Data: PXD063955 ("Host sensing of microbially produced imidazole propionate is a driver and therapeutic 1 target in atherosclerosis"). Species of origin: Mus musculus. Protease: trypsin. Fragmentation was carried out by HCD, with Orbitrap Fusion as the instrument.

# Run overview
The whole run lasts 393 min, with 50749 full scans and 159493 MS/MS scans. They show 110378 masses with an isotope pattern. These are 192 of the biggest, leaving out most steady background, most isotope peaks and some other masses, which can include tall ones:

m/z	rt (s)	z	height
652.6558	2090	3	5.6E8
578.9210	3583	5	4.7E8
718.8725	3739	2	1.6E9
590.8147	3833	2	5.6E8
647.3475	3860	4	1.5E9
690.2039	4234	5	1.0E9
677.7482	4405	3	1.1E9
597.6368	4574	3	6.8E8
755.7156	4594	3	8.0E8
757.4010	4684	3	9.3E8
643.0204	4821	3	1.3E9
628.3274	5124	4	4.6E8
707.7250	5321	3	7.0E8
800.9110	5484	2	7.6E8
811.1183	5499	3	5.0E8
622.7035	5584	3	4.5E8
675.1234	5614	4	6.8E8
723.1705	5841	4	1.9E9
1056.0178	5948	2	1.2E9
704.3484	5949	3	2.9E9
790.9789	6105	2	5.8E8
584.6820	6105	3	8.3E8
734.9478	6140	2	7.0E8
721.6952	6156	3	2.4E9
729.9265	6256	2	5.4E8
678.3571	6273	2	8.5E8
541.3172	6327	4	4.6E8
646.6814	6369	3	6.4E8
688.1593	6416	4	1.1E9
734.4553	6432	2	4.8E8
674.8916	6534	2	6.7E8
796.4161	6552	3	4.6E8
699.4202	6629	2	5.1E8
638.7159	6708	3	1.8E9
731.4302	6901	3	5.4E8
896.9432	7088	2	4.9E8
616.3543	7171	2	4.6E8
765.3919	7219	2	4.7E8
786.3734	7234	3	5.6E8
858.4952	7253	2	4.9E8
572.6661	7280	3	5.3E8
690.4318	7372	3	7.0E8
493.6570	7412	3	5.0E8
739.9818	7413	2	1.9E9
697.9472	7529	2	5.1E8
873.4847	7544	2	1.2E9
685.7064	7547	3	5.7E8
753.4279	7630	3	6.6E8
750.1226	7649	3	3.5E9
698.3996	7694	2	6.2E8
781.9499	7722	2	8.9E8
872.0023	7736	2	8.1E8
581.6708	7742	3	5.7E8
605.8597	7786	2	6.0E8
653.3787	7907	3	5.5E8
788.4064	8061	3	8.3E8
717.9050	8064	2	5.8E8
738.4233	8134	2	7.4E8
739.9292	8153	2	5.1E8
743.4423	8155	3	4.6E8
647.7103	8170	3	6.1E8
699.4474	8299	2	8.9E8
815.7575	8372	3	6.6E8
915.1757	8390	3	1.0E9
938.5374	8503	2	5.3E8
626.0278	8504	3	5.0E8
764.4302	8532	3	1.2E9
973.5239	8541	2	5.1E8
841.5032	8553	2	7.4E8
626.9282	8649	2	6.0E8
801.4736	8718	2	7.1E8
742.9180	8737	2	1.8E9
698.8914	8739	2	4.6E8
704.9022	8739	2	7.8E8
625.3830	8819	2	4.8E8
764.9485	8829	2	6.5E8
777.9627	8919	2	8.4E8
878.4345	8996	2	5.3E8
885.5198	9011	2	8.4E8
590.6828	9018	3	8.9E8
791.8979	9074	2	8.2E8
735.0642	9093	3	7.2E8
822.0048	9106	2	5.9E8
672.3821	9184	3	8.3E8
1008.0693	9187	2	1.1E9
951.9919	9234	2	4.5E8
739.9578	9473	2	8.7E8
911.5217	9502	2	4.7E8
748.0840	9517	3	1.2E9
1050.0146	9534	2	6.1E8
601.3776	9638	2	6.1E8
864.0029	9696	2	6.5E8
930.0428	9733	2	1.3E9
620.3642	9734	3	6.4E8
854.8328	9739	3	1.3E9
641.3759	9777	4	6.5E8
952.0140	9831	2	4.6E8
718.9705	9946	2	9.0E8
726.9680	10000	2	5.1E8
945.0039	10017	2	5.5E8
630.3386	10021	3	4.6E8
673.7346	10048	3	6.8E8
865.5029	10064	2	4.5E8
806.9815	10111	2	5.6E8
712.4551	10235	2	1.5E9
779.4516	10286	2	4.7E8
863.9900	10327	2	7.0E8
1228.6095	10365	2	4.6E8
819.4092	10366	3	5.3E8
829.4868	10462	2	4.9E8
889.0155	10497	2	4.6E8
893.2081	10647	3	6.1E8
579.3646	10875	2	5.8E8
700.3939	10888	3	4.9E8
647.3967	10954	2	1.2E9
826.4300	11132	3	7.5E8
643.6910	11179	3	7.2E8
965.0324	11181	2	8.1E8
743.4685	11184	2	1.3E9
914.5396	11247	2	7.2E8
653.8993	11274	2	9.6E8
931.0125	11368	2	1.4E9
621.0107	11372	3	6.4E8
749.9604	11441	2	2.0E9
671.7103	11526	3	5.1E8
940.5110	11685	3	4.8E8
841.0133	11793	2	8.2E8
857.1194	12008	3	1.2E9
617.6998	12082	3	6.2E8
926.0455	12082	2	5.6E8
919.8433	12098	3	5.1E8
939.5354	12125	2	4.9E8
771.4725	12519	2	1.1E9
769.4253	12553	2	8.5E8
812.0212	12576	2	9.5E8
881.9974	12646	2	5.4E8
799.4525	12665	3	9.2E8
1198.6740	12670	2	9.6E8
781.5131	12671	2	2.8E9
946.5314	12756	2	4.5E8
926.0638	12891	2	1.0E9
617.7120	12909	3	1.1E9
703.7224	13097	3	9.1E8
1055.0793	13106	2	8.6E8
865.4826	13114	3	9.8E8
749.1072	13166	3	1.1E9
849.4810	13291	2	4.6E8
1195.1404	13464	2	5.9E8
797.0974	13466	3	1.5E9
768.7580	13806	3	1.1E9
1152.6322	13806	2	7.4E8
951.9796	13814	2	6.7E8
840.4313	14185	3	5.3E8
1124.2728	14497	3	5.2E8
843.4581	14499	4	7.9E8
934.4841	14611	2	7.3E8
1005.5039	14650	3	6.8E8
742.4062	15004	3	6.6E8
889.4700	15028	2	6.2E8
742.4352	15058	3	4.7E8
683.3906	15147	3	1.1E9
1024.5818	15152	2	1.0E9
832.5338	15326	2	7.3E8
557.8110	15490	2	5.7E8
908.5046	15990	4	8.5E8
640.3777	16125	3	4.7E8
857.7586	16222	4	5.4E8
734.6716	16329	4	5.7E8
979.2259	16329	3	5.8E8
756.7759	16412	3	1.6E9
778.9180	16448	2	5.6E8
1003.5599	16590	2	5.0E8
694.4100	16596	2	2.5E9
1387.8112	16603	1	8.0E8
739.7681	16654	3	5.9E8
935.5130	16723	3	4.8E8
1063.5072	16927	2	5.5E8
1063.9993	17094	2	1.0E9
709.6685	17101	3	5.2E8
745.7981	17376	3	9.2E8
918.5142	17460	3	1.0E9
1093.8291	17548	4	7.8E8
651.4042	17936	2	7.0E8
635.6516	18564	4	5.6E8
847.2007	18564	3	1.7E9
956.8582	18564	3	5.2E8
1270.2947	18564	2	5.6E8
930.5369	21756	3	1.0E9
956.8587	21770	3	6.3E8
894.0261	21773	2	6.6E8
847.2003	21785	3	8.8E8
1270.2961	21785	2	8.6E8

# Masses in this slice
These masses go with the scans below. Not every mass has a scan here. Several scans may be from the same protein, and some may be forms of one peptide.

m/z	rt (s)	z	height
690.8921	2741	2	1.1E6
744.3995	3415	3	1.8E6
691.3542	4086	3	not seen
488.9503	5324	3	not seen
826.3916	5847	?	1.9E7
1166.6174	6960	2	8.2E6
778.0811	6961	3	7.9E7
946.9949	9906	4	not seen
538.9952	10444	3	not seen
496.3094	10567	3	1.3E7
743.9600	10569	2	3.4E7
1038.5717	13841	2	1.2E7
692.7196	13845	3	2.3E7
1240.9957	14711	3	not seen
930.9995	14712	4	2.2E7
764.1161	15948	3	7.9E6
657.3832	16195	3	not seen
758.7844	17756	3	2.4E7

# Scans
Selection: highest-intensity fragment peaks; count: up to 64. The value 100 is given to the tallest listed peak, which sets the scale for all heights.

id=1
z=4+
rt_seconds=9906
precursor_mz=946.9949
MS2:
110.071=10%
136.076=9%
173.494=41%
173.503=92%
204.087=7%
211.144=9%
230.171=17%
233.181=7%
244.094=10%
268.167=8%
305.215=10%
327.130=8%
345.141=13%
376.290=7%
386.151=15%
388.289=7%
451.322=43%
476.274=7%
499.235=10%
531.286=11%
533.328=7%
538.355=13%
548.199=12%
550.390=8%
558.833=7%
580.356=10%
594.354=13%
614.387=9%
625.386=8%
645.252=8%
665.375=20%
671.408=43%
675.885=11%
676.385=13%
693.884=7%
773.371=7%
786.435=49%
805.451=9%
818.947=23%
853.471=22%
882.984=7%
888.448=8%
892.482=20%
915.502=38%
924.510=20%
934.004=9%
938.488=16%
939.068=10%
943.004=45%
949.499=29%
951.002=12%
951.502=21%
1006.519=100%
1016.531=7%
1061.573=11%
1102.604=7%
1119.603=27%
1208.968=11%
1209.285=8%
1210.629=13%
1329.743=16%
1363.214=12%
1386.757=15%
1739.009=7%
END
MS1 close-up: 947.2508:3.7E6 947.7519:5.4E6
Peptide call: [TMTpro]-K[TMTpro]YESAYGTQFTPC[Carbamidomethyl]QLLLDHANNSSK[TMTpro] (probable)
Protein: Trifunctional enzyme subunit alpha, mitochondrial (Hadha, Q8BMS1)
Annotation:
110.071  immonium H
136.076  immonium Y
305.215  whole tag
386.151  internal PC[Carbamidomethyl]Q
451.322  y1
499.235  internal PC[Carbamidomethyl]QL
531.286  y7^2
538.355  y2
558.833  b4^2
594.354  b5^2
625.386  y3
675.885  b6^2
676.385  b6^2 M+1
818.947  b9^2
853.471  y5
892.482  b10^2
924.510  y6
934.004  b11-H2O^2
943.004  b11^2
951.002  y14^2
951.502  y14^2 M+1
1061.573  y7

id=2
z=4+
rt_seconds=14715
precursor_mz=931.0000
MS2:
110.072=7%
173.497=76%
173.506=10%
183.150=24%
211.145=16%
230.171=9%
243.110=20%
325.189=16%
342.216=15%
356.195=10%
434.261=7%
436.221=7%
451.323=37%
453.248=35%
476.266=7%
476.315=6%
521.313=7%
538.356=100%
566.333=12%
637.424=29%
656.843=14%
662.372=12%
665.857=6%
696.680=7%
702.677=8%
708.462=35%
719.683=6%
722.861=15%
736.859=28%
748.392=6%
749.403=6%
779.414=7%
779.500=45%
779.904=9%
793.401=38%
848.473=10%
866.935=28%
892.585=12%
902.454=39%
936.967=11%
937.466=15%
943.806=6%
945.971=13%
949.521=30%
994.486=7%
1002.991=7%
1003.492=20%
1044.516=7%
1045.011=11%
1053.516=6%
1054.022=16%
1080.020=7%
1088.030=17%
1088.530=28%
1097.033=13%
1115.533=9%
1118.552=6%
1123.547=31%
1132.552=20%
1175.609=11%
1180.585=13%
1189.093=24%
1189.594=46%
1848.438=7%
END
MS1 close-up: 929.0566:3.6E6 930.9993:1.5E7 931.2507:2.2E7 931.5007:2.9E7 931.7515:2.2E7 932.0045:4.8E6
Peptide call: [TMTpro]-EVESVTPEHC[Carbamidomethyl]IFASNTSALPINQIAAVSK[TMTpro] (secure)
Protein: Trifunctional enzyme subunit alpha, mitochondrial (Hadha, Q8BMS1)
Annotation:
110.072  immonium H
183.150  internal LP-CO
211.145  internal LP
243.110  internal NQ
325.189  internal PIN
356.195  internal INQ
434.261  b1
451.323  y1
453.248  internal PINQ
538.356  y2
566.333  internal PINQI
637.424  y3
656.843  b9^2
662.372  b3
708.462  y4
736.859  b10^2
749.403  b4
779.500  y5
793.401  b11^2
848.473  b5
866.935  b12^2
892.585  y6
902.454  b13^2
936.967  b14-H2O^2
937.466  b14-H2O^2 M+1
945.971  b14^2
949.521  b6
994.486  b15-NH3^2
1002.991  b15^2
1044.516  b16-H2O^2
1045.011  b16-NH3^2
1053.516  b16^2
1088.030  b17-H2O^2
1088.530  b17-H2O^2 M+1
1097.033  b17^2
1123.547  b18-H2O^2
1132.552  b18^2
1175.609  b8
1180.585  b19-NH3^2
1189.093  b19^2
1189.594  b19^2 M+1

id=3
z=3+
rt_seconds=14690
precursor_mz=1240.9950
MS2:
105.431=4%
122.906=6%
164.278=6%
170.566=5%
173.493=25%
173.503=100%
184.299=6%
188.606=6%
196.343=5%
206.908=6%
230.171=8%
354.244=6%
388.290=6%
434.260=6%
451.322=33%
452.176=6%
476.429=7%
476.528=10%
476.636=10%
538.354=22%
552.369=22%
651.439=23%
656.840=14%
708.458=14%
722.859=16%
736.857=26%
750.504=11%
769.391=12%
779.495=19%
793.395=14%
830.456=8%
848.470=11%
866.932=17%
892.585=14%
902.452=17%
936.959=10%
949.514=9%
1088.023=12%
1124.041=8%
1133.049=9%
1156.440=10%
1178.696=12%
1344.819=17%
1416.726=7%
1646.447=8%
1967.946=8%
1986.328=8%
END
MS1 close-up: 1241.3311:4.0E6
Same neutral mass as scan 2, in a different charge state and at about the same time. Shared peaks include that scan's b11^2, b12^2, b13^2, y1, y2, y4, y5 and y6.
Peptide call: [TMTpro]-EVESVTPEHC[Carbamidomethyl]IFASNTSALPINQIAAVSK[TMTpro] (secure)
Protein: Trifunctional enzyme subunit alpha, mitochondrial (Hadha, Q8BMS1)
Annotation:
434.260  b1
451.322  y1
538.354  y2
656.840  b9^2
708.458  y4
736.857  b10^2
779.495  y5
793.395  b11^2
830.456  b5-H2O
848.470  b5
866.932  b12^2
892.585  y6
902.452  b13^2
936.959  b14-H2O^2
949.514  b6
1088.023  b17-H2O^2
1124.041  b18-NH3^2
1344.819  y10

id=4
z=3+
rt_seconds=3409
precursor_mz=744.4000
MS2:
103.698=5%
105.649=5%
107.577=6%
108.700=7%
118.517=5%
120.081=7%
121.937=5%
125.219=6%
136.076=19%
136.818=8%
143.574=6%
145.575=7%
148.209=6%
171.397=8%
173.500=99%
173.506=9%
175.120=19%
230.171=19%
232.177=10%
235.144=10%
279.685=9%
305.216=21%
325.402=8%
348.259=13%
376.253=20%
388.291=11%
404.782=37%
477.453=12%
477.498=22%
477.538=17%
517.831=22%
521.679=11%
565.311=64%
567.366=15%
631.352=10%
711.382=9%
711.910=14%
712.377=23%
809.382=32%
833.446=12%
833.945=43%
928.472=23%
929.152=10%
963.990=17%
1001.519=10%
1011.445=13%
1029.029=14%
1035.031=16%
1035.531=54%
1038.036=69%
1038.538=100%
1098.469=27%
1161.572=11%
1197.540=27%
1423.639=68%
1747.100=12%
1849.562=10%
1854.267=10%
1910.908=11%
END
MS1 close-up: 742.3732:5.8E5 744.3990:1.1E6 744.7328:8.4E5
Peptide call: [TMTpro]-AK[TMTpro]PEVSSDEDVQYR (secure)
Protein: Trifunctional enzyme subunit alpha, mitochondrial (Hadha, Q8BMS1)
Annotation:
136.076  immonium Y
175.120  y1
305.216  whole tag
348.259  a1
376.253  b1
404.782  b2^2
517.831  b4^2
565.311  y4
567.366  b5^2
711.910  b8^2
809.382  y6
833.945  b10^2
928.472  y13^2
1011.445  y8
1098.469  y9
1197.540  y10
1423.639  y12

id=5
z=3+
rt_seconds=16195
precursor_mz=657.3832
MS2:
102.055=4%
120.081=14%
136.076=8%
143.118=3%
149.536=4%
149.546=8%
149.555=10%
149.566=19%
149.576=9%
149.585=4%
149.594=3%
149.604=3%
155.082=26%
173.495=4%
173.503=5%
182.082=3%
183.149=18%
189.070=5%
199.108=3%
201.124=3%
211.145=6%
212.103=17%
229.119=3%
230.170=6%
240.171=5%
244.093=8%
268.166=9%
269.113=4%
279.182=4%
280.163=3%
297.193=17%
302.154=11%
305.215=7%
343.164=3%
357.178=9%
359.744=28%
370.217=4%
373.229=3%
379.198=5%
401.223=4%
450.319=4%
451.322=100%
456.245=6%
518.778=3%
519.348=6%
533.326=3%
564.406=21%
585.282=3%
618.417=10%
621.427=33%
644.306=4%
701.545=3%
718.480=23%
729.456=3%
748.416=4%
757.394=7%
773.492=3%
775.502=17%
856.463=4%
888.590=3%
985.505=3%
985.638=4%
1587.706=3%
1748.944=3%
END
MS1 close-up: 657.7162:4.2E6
Peptide call: MGLVDQLVEPLGPGIK[TMTpro] (secure)
Protein: Trifunctional enzyme subunit alpha, mitochondrial (Hadha, Q8BMS1)
Annotation:
102.055  immonium E
155.082  internal GP
183.149  internal PL-CO
189.070  b2
201.124  internal VE-CO
211.145  internal PL
212.103  internal GPG
229.119  internal VE
244.093  internal DQ
268.166  internal PLG
302.154  b3
305.215  whole tag
343.164  internal VDQ
357.178  internal DQL
359.744  y4^2
373.229  a4
401.223  b4
451.322  y1
456.245  internal LVDQ
564.406  y2
621.427  y3
644.306  b6
718.480  y4
757.394  b7
775.502  y5
856.463  b8
888.590  y6
985.505  b9
985.638  y7

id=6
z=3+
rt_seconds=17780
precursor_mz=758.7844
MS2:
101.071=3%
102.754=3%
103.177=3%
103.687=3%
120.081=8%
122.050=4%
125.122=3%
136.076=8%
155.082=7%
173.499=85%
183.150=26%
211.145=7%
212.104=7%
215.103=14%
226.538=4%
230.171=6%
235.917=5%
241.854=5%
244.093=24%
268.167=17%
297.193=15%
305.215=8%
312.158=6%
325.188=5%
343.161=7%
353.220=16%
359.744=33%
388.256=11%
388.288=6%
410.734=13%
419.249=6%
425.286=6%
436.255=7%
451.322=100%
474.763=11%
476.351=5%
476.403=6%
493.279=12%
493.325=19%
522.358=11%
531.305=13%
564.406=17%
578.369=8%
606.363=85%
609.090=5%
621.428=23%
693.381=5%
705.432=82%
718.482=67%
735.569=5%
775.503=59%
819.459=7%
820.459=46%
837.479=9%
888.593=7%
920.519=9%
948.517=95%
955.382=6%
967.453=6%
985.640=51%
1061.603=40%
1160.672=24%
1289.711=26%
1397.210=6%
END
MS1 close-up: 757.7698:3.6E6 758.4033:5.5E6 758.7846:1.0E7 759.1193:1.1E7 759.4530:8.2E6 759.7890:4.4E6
Compared with scan 5, this peptide measures about 304.20 Da heavier. The peaks in common include that scan's y1, y2, y3, y4, y4^2, y5, y6 and y7. Shifted by that mass: that scan's b2 to 493.279, b3 to 606.363, b4 to 705.432, b6 to 948.517, b7 to 1061.603.
Peptide call: [TMTpro]-MGLVDQLVEPLGPGIK[TMTpro] (secure)
Protein: Trifunctional enzyme subunit alpha, mitochondrial (Hadha, Q8BMS1)
Annotation:
101.071  immonium Q
155.082  internal GP
183.150  internal PL-CO
211.145  internal PL
212.104  internal GPG
215.103  internal VD
244.093  internal DQ
268.167  internal PLG
305.215  whole tag
325.188  internal LGPG
343.161  internal VDQ
359.744  y4^2
388.256  y5^2
436.255  b1
451.322  y1
493.279  b2
493.325  y7^2
564.406  y2
578.369  a3
606.363  b3
621.428  y3
705.432  b4
718.482  y4
775.503  y5
820.459  b5
888.593  y6
920.519  a6
948.517  b6
985.640  y7
1061.603  b7
1160.672  b8
1289.711  b9

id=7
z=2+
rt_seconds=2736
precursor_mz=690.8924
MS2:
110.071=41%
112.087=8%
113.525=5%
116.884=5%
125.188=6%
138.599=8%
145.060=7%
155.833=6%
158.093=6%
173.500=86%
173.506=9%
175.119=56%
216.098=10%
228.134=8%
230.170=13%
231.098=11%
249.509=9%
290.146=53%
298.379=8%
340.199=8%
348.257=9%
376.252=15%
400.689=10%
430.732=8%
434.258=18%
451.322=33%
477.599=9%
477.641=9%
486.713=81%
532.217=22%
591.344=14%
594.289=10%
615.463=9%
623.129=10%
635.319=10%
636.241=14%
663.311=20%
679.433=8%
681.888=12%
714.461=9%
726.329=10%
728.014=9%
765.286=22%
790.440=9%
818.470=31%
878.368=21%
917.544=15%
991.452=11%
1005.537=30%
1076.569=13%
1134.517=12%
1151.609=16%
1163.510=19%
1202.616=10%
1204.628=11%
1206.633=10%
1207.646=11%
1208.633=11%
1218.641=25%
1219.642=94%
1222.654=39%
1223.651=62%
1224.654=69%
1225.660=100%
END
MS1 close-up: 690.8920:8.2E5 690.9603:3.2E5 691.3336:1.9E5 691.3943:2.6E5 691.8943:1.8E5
Peptide call: [TMTpro]-AGASLNVSTTR (secure)
Protein: Ankyrin repeat domain-containing protein 10 (Ankrd10, Q99LW0)
Annotation:
112.087  immonium R-NH3
158.093  y1-NH3
175.119  y1
348.257  a1
376.252  b1
430.732  y8-NH3^2
591.344  b4
681.888  prec-H2O^2
790.440  y7
818.470  b6
917.544  b7
1005.537  y10

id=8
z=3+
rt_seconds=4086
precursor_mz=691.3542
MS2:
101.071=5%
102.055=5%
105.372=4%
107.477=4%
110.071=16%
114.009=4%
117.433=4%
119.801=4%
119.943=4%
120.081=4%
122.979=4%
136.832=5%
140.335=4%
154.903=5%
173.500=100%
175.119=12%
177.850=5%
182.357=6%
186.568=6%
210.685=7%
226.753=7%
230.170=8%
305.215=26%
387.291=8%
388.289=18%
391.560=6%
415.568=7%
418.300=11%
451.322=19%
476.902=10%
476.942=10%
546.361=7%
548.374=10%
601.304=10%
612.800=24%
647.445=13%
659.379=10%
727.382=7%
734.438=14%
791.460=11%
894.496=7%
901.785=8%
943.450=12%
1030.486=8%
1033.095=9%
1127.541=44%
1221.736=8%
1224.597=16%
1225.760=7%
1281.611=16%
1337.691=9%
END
Peptide call: no confident match

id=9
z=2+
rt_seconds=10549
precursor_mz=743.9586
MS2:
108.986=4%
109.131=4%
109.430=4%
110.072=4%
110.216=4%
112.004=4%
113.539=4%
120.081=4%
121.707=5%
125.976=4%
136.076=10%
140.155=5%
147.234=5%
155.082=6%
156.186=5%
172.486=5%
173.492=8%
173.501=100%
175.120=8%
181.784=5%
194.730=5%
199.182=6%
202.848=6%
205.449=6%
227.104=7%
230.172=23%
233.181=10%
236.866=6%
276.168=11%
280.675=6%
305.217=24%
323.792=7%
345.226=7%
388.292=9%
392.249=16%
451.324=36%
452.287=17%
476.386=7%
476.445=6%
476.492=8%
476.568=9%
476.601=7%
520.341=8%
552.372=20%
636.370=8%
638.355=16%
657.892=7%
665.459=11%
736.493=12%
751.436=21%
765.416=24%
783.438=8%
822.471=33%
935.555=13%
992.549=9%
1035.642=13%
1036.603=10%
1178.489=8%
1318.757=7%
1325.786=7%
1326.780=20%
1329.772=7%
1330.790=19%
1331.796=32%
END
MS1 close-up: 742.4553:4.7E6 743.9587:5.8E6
Peptide call: [TMTpro]-FGELALTK[TMTpro] (secure)
Protein: Trifunctional enzyme subunit alpha, mitochondrial (Hadha, Q8BMS1)
Annotation:
120.081  immonium F
305.217  whole tag
451.324  y1
452.287  b1
552.372  y2
638.355  b3
665.459  y3
736.493  y4
751.436  b4
822.471  b5
935.555  b6
1035.642  y7
1036.603  b7

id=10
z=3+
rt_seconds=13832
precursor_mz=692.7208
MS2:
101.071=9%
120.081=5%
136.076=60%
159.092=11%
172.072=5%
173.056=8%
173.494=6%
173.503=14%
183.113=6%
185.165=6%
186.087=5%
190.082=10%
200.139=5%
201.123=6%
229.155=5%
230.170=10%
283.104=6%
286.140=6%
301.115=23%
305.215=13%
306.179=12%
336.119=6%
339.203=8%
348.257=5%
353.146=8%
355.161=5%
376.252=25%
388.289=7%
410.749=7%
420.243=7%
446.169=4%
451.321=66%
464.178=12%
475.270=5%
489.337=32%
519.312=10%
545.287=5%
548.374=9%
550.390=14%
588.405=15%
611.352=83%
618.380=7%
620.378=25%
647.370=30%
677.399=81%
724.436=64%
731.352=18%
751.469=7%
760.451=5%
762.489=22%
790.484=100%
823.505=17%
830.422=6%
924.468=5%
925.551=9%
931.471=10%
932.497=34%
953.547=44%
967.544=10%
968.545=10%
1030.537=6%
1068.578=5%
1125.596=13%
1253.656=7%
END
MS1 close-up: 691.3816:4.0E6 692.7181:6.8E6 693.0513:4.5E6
Peptide call: [TMTpro]-ALMGLYN[Deamidated]GQVLC[Carbamidomethyl]K[TMTpro] (secure)
Protein: Trifunctional enzyme subunit alpha, mitochondrial (Hadha, Q8BMS1)
Annotation:
101.071  immonium Q
136.076  immonium Y
173.056  internal N[Deamidated]G
186.087  internal GQ
301.115  internal N[Deamidated]GQ
305.215  whole tag
306.179  y2^2
336.119  internal YN[Deamidated]G
348.257  a1
376.252  b1
451.321  y1
464.178  internal YN[Deamidated]GQ
489.337  b2
611.352  y2
620.378  b3
677.399  b4
724.436  y3
762.489  a5
790.484  b5
823.505  y4
925.551  a6
953.547  b6
1068.578  b7
1125.596  b8
1253.656  b9

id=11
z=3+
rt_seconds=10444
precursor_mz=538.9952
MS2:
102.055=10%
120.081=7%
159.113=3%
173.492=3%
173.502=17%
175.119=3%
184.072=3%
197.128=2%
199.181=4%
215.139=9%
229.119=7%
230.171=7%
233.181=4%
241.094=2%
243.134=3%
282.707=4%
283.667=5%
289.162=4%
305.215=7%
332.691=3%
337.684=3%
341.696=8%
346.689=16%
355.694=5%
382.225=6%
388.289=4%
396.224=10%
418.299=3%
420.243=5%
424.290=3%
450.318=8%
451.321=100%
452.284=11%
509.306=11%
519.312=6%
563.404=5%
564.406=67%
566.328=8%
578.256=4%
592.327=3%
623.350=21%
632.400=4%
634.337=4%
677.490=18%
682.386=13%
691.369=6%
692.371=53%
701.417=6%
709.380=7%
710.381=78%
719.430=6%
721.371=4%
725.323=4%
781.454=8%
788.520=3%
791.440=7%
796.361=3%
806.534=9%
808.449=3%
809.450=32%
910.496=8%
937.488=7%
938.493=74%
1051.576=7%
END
Peptide call: [TMTpro]-FGGGSVELLK[TMTpro] (secure)
Protein: Trifunctional enzyme subunit alpha, mitochondrial (Hadha, Q8BMS1)
Annotation:
102.055  immonium E
120.081  immonium F
215.139  internal EL-CO
229.119  internal VE
243.134  internal EL
282.707  y2^2
305.215  whole tag
424.290  a1
451.321  y1
452.284  b1
509.306  b2
564.406  y2
566.328  b3
623.350  b4
677.490  y3
682.386  a5
692.371  b5-H2O
710.381  b5
781.454  a6
788.520  y4-H2O
791.440  b6-H2O
806.534  y4
809.450  b6
910.496  a7
938.493  b7
1051.576  b8

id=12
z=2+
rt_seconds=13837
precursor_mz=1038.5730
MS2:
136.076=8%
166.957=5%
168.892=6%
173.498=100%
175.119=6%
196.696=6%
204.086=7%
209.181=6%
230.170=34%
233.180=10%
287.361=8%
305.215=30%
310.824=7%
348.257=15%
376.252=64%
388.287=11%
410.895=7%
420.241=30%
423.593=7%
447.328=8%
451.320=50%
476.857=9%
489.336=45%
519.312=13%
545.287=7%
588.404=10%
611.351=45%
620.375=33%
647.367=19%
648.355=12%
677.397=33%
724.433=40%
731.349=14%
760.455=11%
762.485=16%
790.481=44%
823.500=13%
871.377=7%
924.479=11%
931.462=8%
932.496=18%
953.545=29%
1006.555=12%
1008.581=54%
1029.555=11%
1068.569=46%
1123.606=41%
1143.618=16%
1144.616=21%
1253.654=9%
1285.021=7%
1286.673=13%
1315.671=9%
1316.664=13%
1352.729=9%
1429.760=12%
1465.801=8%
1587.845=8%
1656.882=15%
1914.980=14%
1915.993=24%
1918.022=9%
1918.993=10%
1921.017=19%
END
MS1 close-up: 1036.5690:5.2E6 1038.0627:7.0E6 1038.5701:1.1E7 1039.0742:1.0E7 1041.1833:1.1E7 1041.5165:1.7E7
The same neutral mass as scan 10, in a different charge state and at about the same time. The peaks in common include scan 10's b5, b6, b7, b9, y1, y2, y3 and y4.
Peptide call: [TMTpro]-ALMGLYN[Deamidated]GQVLC[Carbamidomethyl]K[TMTpro] (secure)
Protein: Trifunctional enzyme subunit alpha, mitochondrial (Hadha, Q8BMS1)
Annotation:
136.076  immonium Y
305.215  whole tag
348.257  a1
376.252  b1
451.320  y1
489.336  b2
611.351  y2
620.375  b3
677.397  b4
724.433  y3
762.485  a5
790.481  b5
823.500  y4
953.545  b6
1008.581  y6
1068.569  b7
1123.606  y7
1253.654  b9
1286.673  y8
1352.729  b10
1465.801  b11

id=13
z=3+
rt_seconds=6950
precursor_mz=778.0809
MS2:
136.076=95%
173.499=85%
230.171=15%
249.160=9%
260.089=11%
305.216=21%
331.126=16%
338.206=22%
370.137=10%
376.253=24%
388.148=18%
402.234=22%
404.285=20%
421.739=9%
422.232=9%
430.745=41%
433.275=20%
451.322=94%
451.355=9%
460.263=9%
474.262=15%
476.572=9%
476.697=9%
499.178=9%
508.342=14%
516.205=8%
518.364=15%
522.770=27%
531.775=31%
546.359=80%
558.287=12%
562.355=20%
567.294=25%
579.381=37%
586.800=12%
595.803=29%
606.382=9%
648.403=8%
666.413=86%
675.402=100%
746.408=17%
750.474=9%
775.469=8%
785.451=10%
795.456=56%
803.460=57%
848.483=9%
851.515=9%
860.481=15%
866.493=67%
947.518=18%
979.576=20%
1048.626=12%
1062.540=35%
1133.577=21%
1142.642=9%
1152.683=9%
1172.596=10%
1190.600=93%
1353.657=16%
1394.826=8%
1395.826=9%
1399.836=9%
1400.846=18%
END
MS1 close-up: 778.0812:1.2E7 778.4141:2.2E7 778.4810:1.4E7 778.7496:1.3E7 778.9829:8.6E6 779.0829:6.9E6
Peptide call: [TMTpro]-AGLEQGSDAGYLAESQK[TMTpro] (secure)
Protein: Trifunctional enzyme subunit alpha, mitochondrial (Hadha, Q8BMS1)
Annotation:
136.076  immonium Y
260.089  internal GSD
305.216  whole tag
331.126  internal GSDA
376.253  b1
388.148  internal QGSD
433.275  b2
451.322  y1
518.364  a3
546.359  b3
562.355  y2-NH3
579.381  y2
648.403  y3-H2O
666.413  y3
675.402  b4
775.469  a5
785.451  b5-H2O
795.456  y4
803.460  b5
848.483  y5-H2O
860.481  b6
866.493  y5
947.518  b7
979.576  y6
1062.540  b8
1133.577  b9
1142.642  y7
1172.596  b10-H2O
1190.600  b10
1353.657  b11
Apparently also in the isolation window: [TMTpro]-VTTVTEIGK[TMTpro]/2 at m/z 778.48, with y2 508.342, b3 606.382, y4 750.474, y5 851.515, b7 1048.626, y8 1152.683

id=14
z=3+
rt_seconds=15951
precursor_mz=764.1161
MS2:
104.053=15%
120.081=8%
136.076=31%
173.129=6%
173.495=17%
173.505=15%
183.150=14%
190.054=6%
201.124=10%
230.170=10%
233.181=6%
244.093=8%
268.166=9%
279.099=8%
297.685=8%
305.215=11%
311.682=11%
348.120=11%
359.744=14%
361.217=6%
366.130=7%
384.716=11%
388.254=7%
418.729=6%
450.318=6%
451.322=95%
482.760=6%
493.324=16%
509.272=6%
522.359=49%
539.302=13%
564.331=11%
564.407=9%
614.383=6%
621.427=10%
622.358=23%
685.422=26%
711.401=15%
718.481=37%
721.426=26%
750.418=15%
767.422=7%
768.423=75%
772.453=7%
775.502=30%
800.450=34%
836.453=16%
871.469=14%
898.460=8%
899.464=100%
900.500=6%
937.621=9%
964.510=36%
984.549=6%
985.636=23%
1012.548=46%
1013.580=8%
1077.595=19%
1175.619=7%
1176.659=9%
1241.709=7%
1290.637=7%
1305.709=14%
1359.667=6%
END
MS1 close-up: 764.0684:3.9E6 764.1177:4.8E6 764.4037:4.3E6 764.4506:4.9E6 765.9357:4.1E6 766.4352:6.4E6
Relative to scan 6, this peptide measures about 16.00 Da heavier. The peaks in common include that scan's y2, y3, y4, y4^2, y5, y5^2, y7 and y7^2. Moved by the same mass: scan 6's b2 to 509.272, b3 to 622.358, b4 to 721.426, b5 to 836.453, b6 to 964.510.
Peptide call: [TMTpro]-M[Oxidation]GLVDQLVEPLGPGIK[TMTpro] (secure)
Protein: Trifunctional enzyme subunit alpha, mitochondrial (Hadha, Q8BMS1)
Annotation:
104.053  immonium M
268.166  internal PLG
305.215  whole tag
359.744  y4^2
388.254  y5^2
451.322  y1
493.324  y7^2
509.272  b2
564.407  y2
621.427  y3
622.358  b3
718.481  y4
721.426  b4
772.453  b5-CH4SO
775.502  y5
836.453  b5
964.510  b6
985.636  y7
1077.595  b7
1176.659  b8
1241.709  b9-CH4SO
1305.709  b9
Apparently also in the isolation window: [TMTpro]-TTGFGMIYDSLDYAK[TMTpro]/3 at m/z 764.07, with y2 522.359, b3 564.331, y3 685.422, b4 711.401, b5 768.423, y4 800.450, b6 899.464, b7 1012.548, b8 1175.619, b9 1290.637

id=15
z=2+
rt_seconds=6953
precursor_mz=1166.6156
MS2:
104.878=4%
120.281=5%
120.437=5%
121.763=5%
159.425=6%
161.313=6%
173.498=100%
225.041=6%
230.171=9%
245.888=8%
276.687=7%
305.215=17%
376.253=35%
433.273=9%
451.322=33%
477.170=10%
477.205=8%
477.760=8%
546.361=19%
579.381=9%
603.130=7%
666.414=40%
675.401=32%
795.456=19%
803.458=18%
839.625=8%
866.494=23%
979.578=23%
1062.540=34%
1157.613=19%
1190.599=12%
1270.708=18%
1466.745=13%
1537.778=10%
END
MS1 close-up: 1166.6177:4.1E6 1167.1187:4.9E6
The same neutral mass as scan 13, at another charge and at about the same time. Recurring here: scan 13's b8, b10, y1, y2, y3, y4, y5 and y6.
Peptide call: [TMTpro]-AGLEQGSDAGYLAESQK[TMTpro] (secure)
Protein: Trifunctional enzyme subunit alpha, mitochondrial (Hadha, Q8BMS1)
Annotation:
305.215  whole tag
376.253  b1
433.273  b2
451.322  y1
546.361  b3
579.381  y2
666.414  y3
675.401  b4
795.456  y4
803.458  b5
866.494  y5
979.578  y6
1062.540  b8
1157.613  prec-H2O^2
1190.599  b10
1270.708  y9
1466.745  b12
1537.778  b13

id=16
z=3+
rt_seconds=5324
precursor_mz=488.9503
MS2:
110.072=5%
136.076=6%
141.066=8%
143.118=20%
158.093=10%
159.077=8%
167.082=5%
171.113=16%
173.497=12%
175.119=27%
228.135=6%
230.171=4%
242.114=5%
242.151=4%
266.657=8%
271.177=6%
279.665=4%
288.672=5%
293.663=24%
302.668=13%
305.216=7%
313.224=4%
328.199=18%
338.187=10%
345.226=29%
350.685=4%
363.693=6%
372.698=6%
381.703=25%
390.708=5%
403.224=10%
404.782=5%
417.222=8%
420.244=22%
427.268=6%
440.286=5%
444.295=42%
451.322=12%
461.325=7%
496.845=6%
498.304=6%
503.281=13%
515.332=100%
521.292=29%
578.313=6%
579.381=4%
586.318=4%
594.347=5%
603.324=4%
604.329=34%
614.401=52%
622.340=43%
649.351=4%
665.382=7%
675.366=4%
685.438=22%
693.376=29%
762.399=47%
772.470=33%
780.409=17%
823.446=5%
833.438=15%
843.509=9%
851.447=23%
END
Peptide call: [TMTpro]-DTTASAVAVGLR (secure)
Protein: Trifunctional enzyme subunit alpha, mitochondrial (Hadha, Q8BMS1)
Annotation:
141.066  internal AS-H2O
143.118  internal AV-CO
158.093  y1-NH3
159.077  internal AS
171.113  internal AV
175.119  y1
228.135  internal AVG
242.151  internal AVA
271.177  y2-NH3
305.216  whole tag
328.199  y3-NH3
345.226  y3
420.244  b1
427.268  y4-NH3
444.295  y4
498.304  y5-NH3
503.281  b2-H2O
515.332  y5
521.292  b2
594.347  a3
604.329  b3-H2O
614.401  y6
622.340  b3
665.382  a4
675.366  b4-H2O
685.438  y7
693.376  b4
762.399  b5-H2O
772.470  y8
780.409  b5
823.446  a6
833.438  b6-H2O
843.509  y9
851.447  b6

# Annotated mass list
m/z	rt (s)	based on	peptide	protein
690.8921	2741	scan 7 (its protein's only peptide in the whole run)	[TMTpro]-AGASLNVSTTR	Ankrd10 (rests on one peptide)
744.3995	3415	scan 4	[TMTpro]-AK[TMTpro]PEVSSDEDVQYR	Hadha
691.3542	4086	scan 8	no label	-
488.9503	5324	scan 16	[TMTpro]-DTTASAVAVGLR	Hadha
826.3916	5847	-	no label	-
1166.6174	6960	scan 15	[TMTpro]-AGLEQGSDAGYLAESQK[TMTpro]	Hadha
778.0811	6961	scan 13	[TMTpro]-AGLEQGSDAGYLAESQK[TMTpro]	Hadha
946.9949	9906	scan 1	[TMTpro]-K[TMTpro]YESAYGTQFTPC[Carbamidomethyl]QLLLDHANNSSK[TMTpro]	Hadha
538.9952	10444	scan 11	[TMTpro]-FGGGSVELLK[TMTpro]	Hadha
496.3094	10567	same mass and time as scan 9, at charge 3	[TMTpro]-FGELALTK[TMTpro]	Hadha
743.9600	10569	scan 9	[TMTpro]-FGELALTK[TMTpro]	Hadha
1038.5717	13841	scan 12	[TMTpro]-ALMGLYN[Deamidated]GQVLC[Carbamidomethyl]K[TMTpro]	Hadha
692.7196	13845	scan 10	[TMTpro]-ALMGLYN[Deamidated]GQVLC[Carbamidomethyl]K[TMTpro]	Hadha
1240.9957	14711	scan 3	[TMTpro]-EVESVTPEHC[Carbamidomethyl]IFASNTSALPINQIAAVSK[TMTpro]	Hadha
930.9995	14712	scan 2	[TMTpro]-EVESVTPEHC[Carbamidomethyl]IFASNTSALPINQIAAVSK[TMTpro]	Hadha
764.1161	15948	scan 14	[TMTpro]-M[Oxidation]GLVDQLVEPLGPGIK[TMTpro]	Hadha
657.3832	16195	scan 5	MGLVDQLVEPLGPGIK[TMTpro]	Hadha
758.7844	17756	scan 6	[TMTpro]-MGLVDQLVEPLGPGIK[TMTpro]	Hadha

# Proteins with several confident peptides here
- Scans 1, 2, 3, 4, 5, 6, 9, 10, 11, 12, 13, 14, 15 and 16: 9 peptides of Trifunctional enzyme subunit alpha, mitochondrial (Hadha, Q8BMS1). These scans cover residues 215-230, 310-334, 338-350, 461-489, 520-531, 611-620, 663-676 and 735-759 of its 763 residues.